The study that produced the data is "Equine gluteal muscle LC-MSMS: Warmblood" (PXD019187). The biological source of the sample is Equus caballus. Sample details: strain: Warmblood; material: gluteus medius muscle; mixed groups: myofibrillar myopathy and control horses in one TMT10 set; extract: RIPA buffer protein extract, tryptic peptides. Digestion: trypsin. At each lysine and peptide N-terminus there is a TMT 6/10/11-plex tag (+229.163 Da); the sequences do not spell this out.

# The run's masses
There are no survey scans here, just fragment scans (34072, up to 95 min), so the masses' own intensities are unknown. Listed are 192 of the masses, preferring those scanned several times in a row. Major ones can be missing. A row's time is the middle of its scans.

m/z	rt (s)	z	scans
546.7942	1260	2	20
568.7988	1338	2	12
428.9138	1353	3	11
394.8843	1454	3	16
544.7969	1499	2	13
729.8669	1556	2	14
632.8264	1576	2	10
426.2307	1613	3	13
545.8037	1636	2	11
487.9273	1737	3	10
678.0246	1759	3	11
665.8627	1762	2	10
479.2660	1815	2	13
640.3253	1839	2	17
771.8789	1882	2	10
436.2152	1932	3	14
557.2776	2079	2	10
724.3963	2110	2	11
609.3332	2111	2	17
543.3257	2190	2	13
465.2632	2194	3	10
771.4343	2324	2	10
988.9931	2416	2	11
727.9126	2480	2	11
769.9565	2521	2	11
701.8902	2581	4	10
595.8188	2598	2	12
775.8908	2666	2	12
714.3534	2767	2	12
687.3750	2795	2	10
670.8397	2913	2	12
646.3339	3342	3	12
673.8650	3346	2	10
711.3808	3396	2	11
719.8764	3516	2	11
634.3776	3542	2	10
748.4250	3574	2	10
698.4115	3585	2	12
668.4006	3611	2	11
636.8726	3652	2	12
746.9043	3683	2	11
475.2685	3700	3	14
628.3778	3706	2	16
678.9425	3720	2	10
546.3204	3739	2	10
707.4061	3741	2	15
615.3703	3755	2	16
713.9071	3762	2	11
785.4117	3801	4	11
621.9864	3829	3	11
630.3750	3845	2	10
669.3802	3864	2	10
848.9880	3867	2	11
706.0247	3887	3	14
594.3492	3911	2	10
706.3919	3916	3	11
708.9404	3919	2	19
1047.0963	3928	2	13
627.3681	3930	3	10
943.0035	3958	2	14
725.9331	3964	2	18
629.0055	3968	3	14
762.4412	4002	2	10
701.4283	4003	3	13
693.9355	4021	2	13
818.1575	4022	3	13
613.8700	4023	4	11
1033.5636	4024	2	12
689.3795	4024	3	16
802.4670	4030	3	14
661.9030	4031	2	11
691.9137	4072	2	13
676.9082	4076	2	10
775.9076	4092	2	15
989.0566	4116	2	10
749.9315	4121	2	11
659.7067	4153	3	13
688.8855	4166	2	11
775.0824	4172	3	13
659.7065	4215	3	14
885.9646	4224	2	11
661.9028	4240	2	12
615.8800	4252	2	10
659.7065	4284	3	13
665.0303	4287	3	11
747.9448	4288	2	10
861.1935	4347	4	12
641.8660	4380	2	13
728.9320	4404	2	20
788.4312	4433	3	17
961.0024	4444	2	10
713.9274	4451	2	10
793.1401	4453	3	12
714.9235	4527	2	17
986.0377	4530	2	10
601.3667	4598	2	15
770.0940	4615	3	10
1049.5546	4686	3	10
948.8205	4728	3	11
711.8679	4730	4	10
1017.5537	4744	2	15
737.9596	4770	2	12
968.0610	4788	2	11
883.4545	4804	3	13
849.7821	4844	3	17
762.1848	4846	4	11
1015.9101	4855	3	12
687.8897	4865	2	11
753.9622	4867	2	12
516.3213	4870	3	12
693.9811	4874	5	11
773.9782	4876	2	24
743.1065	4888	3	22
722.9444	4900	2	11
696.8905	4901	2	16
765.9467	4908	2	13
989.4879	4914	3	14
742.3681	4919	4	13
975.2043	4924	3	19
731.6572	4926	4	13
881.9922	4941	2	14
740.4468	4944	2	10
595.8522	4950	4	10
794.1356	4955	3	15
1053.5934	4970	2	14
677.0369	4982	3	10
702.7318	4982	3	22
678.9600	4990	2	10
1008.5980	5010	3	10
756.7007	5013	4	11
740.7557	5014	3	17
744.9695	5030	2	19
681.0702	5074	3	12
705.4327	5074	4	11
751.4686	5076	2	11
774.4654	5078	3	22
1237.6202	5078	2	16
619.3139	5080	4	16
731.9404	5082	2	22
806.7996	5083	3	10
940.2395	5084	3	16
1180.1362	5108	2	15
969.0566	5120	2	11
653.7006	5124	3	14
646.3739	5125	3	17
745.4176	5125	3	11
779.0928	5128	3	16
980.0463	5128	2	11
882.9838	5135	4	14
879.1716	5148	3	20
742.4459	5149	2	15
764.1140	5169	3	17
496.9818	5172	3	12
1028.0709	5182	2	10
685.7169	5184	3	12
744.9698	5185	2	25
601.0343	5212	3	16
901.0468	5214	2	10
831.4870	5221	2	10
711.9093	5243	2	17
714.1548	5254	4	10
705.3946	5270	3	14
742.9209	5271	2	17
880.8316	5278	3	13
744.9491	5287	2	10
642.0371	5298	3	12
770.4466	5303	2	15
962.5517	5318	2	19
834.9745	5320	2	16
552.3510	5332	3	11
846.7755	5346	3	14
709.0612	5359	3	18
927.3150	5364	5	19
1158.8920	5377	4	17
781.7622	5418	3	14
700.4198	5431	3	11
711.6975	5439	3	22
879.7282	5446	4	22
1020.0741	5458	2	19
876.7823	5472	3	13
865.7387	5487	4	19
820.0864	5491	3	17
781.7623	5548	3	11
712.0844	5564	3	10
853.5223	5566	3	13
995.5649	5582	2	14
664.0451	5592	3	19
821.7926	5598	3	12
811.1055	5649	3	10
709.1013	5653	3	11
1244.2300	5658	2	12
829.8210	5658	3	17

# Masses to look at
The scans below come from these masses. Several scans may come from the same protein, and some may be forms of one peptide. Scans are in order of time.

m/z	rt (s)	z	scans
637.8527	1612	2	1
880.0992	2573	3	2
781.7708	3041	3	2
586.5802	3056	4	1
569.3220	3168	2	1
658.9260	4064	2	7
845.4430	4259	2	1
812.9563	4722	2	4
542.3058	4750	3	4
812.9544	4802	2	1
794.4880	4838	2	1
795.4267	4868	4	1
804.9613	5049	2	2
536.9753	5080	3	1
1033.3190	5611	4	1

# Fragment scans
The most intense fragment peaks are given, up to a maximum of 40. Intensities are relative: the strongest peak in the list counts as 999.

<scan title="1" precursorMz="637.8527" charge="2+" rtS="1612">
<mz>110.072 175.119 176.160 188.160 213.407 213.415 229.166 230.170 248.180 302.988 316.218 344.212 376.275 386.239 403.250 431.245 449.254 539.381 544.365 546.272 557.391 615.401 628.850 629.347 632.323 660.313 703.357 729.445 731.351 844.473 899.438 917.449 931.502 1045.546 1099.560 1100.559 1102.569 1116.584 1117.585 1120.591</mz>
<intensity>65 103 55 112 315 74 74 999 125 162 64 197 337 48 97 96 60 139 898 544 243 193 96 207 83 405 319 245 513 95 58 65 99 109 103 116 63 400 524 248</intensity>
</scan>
Interpretation: NSDNAPAK
Reliability: high, 99%
Next best: n/a
Labelled peaks: 376.275 = y1, 544.365 = y3, 615.401 = y4, 729.445 = y5, 844.473 = y6, 931.502 = y7, 344.212 = b1, 431.245 = b2, 546.272 = b3, 660.313 = b4, 731.351 = b5, 899.438 = b7, 316.218 = a1, 403.250 = a2, 632.323 = a4, 703.357 = a5, 628.850 = p-H2O++, 629.347 = p-NH3++, 230.170 = tag ion

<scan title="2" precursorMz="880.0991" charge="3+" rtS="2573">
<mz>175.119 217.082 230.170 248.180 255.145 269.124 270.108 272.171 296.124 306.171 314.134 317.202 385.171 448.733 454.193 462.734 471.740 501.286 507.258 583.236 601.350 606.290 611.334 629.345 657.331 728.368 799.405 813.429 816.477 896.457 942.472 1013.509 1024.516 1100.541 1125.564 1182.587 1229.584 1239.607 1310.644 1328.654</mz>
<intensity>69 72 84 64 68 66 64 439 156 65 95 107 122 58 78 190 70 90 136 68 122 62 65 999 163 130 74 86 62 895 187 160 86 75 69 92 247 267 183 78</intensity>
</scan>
Interpretation: SPSQPSEASEVAGGTQPAAGAQEPR
Reliability: high, 99%
Next best: n/a
Labelled peaks: 175.119 = y1, 272.171 = y2, 657.331 = y6, 728.368 = y7, 799.405 = y8, 896.457 = y9, 448.733 = y9++, 1024.516 = y10, 1125.564 = y11, 1182.587 = y12, 1239.607 = y13, 1310.644 = y14, 317.202 = b1, 501.286 = b3, 629.345 = b4, 813.429 = b6, 942.472 = b7, 1013.509 = b8, 1100.541 = b9, 1229.584 = b10, 1328.654 = b11, 255.145 = y2-NH3, 611.334 = b4-H2O, 601.350 = a4, 217.082 = SE internal, 296.124 = PSE-H2O internal, 314.134 = PSE internal, 385.171 = PSEA internal, 230.170 = tag ion

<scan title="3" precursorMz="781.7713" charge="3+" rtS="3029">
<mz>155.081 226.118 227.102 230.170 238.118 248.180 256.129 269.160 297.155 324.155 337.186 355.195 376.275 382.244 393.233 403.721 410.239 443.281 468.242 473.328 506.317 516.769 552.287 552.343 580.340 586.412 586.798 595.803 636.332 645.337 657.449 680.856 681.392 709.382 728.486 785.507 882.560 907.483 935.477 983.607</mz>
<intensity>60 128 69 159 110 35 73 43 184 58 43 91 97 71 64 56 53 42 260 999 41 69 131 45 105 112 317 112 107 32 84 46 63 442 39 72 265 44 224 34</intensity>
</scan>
Interpretation: VNHEPEPASVATPGAALPK
Reliability: high, 99%
Next best: n/a
Labelled peaks: 376.275 = y1, 473.328 = y2, 586.412 = y3, 657.449 = y4, 728.486 = y5, 785.507 = y6, 882.560 = y7, 983.607 = y8, 443.281 = b2, 580.340 = b3, 709.382 = b4, 355.195 = b4++, 403.721 = b5++, 935.477 = b6, 468.242 = b6++, 516.769 = b7++, 552.287 = b8++, 595.803 = b9++, 645.337 = b10++, 680.856 = b11++, 586.798 = b9-H2O++, 636.332 = b10-H2O++, 552.343 = a3, 681.392 = a4, 907.483 = a6, 155.081 = PG internal, 226.118 = PGA internal, 227.102 = EP internal, 238.118 = PAS-H2O internal, 256.129 = PAS internal, 297.155 = PGAA internal, 324.155 = PEP internal, 410.239 = PGAAL internal, 230.170 = tag ion

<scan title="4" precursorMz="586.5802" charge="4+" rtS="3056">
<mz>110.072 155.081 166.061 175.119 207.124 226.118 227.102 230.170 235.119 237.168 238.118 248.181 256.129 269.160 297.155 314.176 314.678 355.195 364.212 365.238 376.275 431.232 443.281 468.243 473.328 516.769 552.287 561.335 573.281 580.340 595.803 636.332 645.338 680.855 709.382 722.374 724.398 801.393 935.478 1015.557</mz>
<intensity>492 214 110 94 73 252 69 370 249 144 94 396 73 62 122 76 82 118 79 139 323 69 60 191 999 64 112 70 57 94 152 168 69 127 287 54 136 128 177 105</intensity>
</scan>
The same neutral mass as scan 3, at another charge and at about the same time. The peaks in common include scan 3's b6++, b7++, b8++, b9++, b10++, b11++, y1 and y2.
Interpretation: VNHEPEPASVATPGAALPK
Reliability: high, 99%
Next best: n/a
Labelled peaks: 376.275 = y1, 473.328 = y2, 237.168 = y2++, 443.281 = b2, 580.340 = b3, 709.382 = b4, 355.195 = b4++, 935.478 = b6, 468.243 = b6++, 516.769 = b7++, 552.287 = b8++, 595.803 = b9++, 645.338 = b10++, 680.855 = b11++, 636.332 = b10-H2O++, 722.374 = b12-H2O++, 155.081 = PG internal, 226.118 = PGA internal, 227.102 = EP internal, 238.118 = PAS-H2O internal, 256.129 = PAS internal, 297.155 = PGAA internal, 110.072 = imm(H), 230.170 = tag ion

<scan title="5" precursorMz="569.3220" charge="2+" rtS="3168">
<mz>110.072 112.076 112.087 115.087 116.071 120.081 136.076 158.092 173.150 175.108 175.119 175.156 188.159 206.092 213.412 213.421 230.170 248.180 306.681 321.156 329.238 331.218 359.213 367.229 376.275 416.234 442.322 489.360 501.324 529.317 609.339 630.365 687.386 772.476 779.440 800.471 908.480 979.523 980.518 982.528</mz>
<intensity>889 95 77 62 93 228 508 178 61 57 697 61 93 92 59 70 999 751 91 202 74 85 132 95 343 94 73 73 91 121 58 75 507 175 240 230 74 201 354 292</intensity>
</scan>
Interpretation: ELQSLYR
Reliability: fairly high, 95%
Next best: n/a
Labelled peaks: 175.119 = y1, 779.440 = y6, 359.213 = b1, 687.386 = b4, 800.471 = b5, 158.092 = y1-NH3, 321.156 = y2-NH3, 331.218 = a1, 772.476 = a5, 112.087 = imm(R-NH3), 136.076 = imm(Y), 230.170 = tag ion

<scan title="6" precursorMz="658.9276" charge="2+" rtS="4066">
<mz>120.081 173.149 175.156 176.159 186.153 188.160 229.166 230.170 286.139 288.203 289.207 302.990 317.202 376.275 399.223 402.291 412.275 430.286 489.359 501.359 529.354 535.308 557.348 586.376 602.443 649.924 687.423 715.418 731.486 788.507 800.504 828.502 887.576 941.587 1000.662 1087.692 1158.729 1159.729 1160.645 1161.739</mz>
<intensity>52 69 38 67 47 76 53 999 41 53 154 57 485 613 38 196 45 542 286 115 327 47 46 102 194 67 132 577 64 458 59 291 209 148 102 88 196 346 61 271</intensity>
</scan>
Interpretation: SLVGEIIK
Reliability: high, 99%
Next best: n/a
Labelled peaks: 376.275 = y1, 489.359 = y2, 602.443 = y3, 731.486 = y4, 788.507 = y5, 887.576 = y6, 1000.662 = y7, 317.202 = b1, 430.286 = b2, 529.354 = b3, 586.376 = b4, 715.418 = b5, 828.502 = b6, 941.587 = b7, 412.275 = b2-H2O, 289.207 = a1, 402.291 = a2, 501.359 = a3, 687.423 = a5, 800.504 = a6, 649.924 = p-H2O++, 286.139 = VGE internal, 399.223 = LVGE internal, 230.170 = tag ion

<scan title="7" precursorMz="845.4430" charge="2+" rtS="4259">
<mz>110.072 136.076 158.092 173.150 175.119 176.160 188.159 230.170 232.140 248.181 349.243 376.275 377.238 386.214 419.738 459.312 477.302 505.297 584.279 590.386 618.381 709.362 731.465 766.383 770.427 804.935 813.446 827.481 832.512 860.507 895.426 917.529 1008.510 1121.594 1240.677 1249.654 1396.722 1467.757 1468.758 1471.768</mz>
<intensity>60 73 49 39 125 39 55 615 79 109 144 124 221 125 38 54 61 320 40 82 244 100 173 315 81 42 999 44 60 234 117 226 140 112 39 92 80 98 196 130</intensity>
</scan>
Interpretation: FQLLEGPPEAM[Oxidation]GR
Reliability: high, 99%
Next best: n/a
Labelled peaks: 175.119 = y1, 232.140 = y2, 377.238 = b1, 505.297 = b2, 618.381 = b3, 731.465 = b4, 860.507 = b5, 917.529 = b6, 1240.677 = b9, 158.092 = y1-NH3, 386.214 = y4-CH4SO, 709.362 = y7-CH4SO, 766.383 = y8-CH4SO, 895.426 = y9-CH4SO, 1008.510 = y10-CH4SO, 1121.594 = y11-CH4SO, 1249.654 = y12-CH4SO, 349.243 = a1, 477.302 = a2, 590.386 = a3, 832.512 = a5, 813.446 = p-CH4SO++, 230.170 = tag ion

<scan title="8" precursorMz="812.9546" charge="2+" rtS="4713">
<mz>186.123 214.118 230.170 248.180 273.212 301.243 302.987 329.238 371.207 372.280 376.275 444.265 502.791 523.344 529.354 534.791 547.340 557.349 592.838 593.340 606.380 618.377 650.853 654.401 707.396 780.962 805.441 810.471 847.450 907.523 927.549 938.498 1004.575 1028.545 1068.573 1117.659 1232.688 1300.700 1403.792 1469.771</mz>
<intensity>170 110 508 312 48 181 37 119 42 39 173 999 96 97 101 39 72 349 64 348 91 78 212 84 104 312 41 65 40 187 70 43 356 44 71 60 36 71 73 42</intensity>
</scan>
Interpretation: VDLPPGFM[Oxidation]FK
Reliability: high, 99%
Next best: n/a
Labelled peaks: 376.275 = y1, 523.344 = y2, 1068.573 = y7, 534.791 = y7++, 329.238 = b1, 444.265 = b2, 557.349 = b3, 654.401 = b4, 606.380 = y3-CH4SO, 810.471 = y5-CH4SO, 907.523 = y6-CH4SO, 1004.575 = y7-CH4SO, 502.791 = y7-CH4SO++, 1117.659 = y8-CH4SO, 1232.688 = y9-CH4SO, 301.243 = a1, 529.354 = a3, 780.962 = p-CH4SO++, 230.170 = tag ion

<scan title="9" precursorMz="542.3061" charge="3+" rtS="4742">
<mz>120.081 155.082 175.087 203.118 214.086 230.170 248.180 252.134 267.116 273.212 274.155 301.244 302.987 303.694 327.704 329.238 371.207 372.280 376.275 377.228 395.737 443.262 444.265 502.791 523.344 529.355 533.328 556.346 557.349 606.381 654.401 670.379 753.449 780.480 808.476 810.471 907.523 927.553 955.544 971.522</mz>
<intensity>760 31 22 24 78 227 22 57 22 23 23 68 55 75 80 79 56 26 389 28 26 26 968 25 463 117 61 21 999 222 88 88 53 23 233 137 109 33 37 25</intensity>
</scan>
Same neutral mass as scan 8, in a different charge state and at about the same time. Shared peaks include scan 8's b1, b2, b3, b4, y1 and y2.
Interpretation: VDLPPGFM[Oxidation]FK
Reliability: high, 99%
Next best: n/a
Labelled peaks: 376.275 = y1, 523.344 = y2, 670.379 = y3, 971.522 = y6, 329.238 = b1, 444.265 = b2, 557.349 = b3, 654.401 = b4, 808.476 = b6, 955.544 = b7, 606.381 = y3-CH4SO, 753.449 = y4-CH4SO, 810.471 = y5-CH4SO, 907.523 = y6-CH4SO, 301.244 = a1, 529.355 = a3, 780.480 = a6, 927.553 = a7, 155.082 = PG internal, 252.134 = PPG internal, 120.081 = imm(F), 230.170 = tag ion

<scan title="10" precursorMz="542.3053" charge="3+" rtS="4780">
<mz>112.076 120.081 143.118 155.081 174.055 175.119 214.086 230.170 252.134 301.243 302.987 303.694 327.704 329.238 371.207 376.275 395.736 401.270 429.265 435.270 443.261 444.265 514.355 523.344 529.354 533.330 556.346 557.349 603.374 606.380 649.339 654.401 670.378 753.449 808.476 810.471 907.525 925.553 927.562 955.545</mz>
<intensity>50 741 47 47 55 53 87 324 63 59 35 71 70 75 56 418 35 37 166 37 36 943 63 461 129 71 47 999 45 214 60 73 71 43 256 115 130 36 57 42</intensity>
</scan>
Same neutral mass as scan 8, in a different charge state. Shared peaks include that scan's b1, b2, b3, b4, y1 and y2.
Interpretation: VDLPPGFM[Oxidation]FK
Reliability: high, 99%
Next best: n/a
Labelled peaks: 376.275 = y1, 523.344 = y2, 670.378 = y3, 329.238 = b1, 444.265 = b2, 557.349 = b3, 654.401 = b4, 808.476 = b6, 955.545 = b7, 606.380 = y3-CH4SO, 753.449 = y4-CH4SO, 810.471 = y5-CH4SO, 907.525 = y6-CH4SO, 301.243 = a1, 529.354 = a3, 155.081 = PG internal, 252.134 = PPG internal, 120.081 = imm(F), 230.170 = tag ion

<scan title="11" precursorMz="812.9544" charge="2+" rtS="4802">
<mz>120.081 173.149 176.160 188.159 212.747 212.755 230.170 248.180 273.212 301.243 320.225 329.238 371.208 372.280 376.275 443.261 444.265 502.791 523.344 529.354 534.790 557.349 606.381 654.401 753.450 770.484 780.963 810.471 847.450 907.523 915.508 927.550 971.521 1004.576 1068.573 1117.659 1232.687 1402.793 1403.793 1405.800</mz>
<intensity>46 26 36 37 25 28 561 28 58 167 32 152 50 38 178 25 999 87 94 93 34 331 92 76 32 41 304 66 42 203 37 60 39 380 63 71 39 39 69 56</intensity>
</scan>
Same neutral mass as scan 10, at another charge and at about the same time. The peaks in common include that scan's b1, b2, b3, b4, y1 and y2.
Interpretation: VDLPPGFM[Oxidation]FK
Reliability: high, 99%
Next best: n/a
Labelled peaks: 376.275 = y1, 523.344 = y2, 971.521 = y6, 1068.573 = y7, 534.790 = y7++, 329.238 = b1, 444.265 = b2, 557.349 = b3, 654.401 = b4, 606.381 = y3-CH4SO, 753.450 = y4-CH4SO, 810.471 = y5-CH4SO, 907.523 = y6-CH4SO, 1004.576 = y7-CH4SO, 502.791 = y7-CH4SO++, 1117.659 = y8-CH4SO, 1232.687 = y9-CH4SO, 301.243 = a1, 529.354 = a3, 780.963 = p-CH4SO++, 120.081 = imm(F), 230.170 = tag ion

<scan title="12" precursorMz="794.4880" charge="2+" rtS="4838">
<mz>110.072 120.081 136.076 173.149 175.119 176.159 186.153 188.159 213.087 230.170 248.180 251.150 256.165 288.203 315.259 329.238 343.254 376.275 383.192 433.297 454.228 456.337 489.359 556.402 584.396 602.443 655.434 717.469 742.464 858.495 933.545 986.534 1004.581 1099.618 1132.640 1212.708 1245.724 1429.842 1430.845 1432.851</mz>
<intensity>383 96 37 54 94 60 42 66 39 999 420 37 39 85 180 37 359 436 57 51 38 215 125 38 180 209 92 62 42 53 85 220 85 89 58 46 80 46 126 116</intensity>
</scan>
Interpretation: LLQASEDLLK
Reliability: high, 99%
Next best: n/a
Labelled peaks: 376.275 = y1, 489.359 = y2, 602.443 = y3, 717.469 = y4, 933.545 = y6, 1004.581 = y7, 1132.640 = y8, 1245.724 = y9, 343.254 = b1, 456.337 = b2, 584.396 = b3, 655.434 = b4, 742.464 = b5, 986.534 = b7, 1099.618 = b8, 1212.708 = b9, 315.259 = a1, 556.402 = a3, 230.170 = tag ion

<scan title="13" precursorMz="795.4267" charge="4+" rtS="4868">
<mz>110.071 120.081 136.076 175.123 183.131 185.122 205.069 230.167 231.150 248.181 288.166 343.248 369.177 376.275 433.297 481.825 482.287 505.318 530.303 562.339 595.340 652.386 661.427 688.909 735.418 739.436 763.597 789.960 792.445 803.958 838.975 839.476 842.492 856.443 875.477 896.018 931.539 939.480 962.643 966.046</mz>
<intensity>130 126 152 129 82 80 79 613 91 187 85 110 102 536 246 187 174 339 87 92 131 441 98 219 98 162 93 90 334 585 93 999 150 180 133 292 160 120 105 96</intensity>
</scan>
Interpretation: IYKVPSTETEALASNLM[Oxidation]GM[Oxidation]FEK
Reliability: high, 99%
Next best: n/a
Labelled peaks: 376.275 = y1, 505.318 = y2, 652.386 = y3, 856.443 = y5, 962.643 = b4, 481.825 = b4++, 688.909 = b8++, 739.436 = b9++, 803.958 = b10++, 839.476 = b11++, 896.018 = b12++, 931.539 = b13++, 735.418 = y4-CH4SO, 792.445 = y5-CH4SO, 939.480 = y6-CH4SO, 966.046 = b14-H2O++, 120.081 = imm(F), 136.076 = imm(Y)

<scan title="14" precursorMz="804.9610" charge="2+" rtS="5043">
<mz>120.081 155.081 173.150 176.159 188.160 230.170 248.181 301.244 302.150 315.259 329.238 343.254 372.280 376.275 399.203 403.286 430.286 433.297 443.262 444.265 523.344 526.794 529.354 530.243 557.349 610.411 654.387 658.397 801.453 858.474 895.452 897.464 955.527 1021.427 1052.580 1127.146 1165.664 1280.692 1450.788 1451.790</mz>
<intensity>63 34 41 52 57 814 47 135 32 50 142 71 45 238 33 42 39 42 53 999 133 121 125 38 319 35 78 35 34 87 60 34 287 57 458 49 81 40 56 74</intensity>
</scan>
Against scan 10, this peptide measures about 15.99 Da lighter. The peaks in common include scan 10's b1, b2, b3, y1 and y2. Shifted by that mass: that scan's y3 to 654.387.
Interpretation: VDLPPGFMFK
Reliability: high, 99%
Next best: n/a
Labelled peaks: 376.275 = y1, 523.344 = y2, 654.387 = y3, 801.453 = y4, 858.474 = y5, 1052.580 = y7, 526.794 = y7++, 1165.664 = y8, 1280.692 = y9, 329.238 = b1, 444.265 = b2, 557.349 = b3, 301.244 = a1, 529.354 = a3, 155.081 = PG internal, 302.150 = PGF internal, 399.203 = PPGF internal, 530.243 = PPGFM internal, 120.081 = imm(F), 230.170 = tag ion

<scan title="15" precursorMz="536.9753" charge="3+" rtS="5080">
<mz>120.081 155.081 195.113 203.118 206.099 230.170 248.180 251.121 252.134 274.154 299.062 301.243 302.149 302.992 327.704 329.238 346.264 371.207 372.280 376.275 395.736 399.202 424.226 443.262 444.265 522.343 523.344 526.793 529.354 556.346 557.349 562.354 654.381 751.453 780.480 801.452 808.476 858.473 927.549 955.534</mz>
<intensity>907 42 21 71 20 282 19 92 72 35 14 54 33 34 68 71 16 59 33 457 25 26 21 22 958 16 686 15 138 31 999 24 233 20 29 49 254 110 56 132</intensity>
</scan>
The same neutral mass as scan 14, in a different charge state. The peaks in common include that scan's b2, b3, y1, y2, y3, y4, y5 and y7++.
Interpretation: VDLPPGFMFK
Reliability: high, 99%
Next best: n/a
Labelled peaks: 376.275 = y1, 523.344 = y2, 654.381 = y3, 801.452 = y4, 858.473 = y5, 526.793 = y7++, 329.238 = b1, 444.265 = b2, 557.349 = b3, 751.453 = b5, 808.476 = b6, 301.243 = a1, 529.354 = a3, 780.480 = a6, 155.081 = PG internal, 195.113 = PP internal, 252.134 = PPG internal, 302.149 = PGF internal, 399.202 = PPGF internal, 120.081 = imm(F), 230.170 = tag ion

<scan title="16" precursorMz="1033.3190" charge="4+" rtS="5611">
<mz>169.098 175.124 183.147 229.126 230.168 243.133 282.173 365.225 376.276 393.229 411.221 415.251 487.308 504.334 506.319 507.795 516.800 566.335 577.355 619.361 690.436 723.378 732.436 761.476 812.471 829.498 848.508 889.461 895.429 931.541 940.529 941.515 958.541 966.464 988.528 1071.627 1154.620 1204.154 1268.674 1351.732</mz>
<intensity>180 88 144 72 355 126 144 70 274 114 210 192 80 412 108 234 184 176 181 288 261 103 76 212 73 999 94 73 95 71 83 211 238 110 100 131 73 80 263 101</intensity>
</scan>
Interpretation: YIAIASTTVETSEPEKEVEPALELLEPIDQK
Reliability: high, 99%
Next best: n/a
Labelled peaks: 376.276 = y1, 504.334 = y2, 619.361 = y3, 829.498 = y5, 415.251 = y5++, 958.541 = y6, 1071.627 = y7, 506.319 = b2, 577.355 = b3, 690.436 = b4, 761.476 = b5, 848.508 = b6, 1154.620 = b17++, 1204.154 = b18++, 1268.674 = b19++, 487.308 = y2-NH3, 812.471 = y5-NH3, 940.529 = y6-H2O, 941.515 = y6-NH3, 931.541 = b7-H2O, 169.098 = PA internal, 243.133 = LE internal, 411.221 = EPAL internal, 230.168 = tag ion

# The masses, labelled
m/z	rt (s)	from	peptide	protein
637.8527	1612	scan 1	NSDNAPAK	BIN1
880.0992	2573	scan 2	SPSQPSEASEVAGGTQPAAGAQEPR	BIN1
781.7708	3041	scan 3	VNHEPEPASVATPGAALPK	BIN1
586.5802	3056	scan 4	VNHEPEPASVATPGAALPK	BIN1
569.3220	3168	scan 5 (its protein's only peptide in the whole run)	ELQSLYR	KCNIP3 (rests on one peptide)
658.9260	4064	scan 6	SLVGEIIK	NME2
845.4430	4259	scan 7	FQLLEGPPEAM[Oxidation]GR	GDI1
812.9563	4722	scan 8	VDLPPGFM[Oxidation]FK	BIN1
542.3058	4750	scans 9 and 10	VDLPPGFM[Oxidation]FK	BIN1
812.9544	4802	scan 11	VDLPPGFM[Oxidation]FK	BIN1
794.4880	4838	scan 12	LLQASEDLLK	NME2
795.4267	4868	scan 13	IYKVPSTETEALASNLM[Oxidation]GM[Oxidation]FEK	GDI1
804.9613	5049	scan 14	VDLPPGFMFK	BIN1
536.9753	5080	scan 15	VDLPPGFMFK	BIN1
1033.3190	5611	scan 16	YIAIASTTVETSEPEKEVEPALELLEPIDQK	GDI1

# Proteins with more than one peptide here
- Scans 1, 2, 3, 4, 8, 9, 10, 11, 14 and 15: 4 peptides of Bridging integrator 1 (BIN1, A0A3Q2IC97). These scans cover residues 273-280, 301-344 and 381-390 of its 459 residues.
- Scans 6 and 12: 2 peptides of Nucleoside diphosphate kinase (NME2, A0A9L0SKQ6). These scans cover residues 282-289 and 303-312 of its 415 residues.
- Scans 7, 13 and 16: 3 peptides of Rab GDP dissociation inhibitor (GDI1, A0A3Q2HND7). These scans cover residues 183-195, 243-264 and 476-506 of its 574 residues.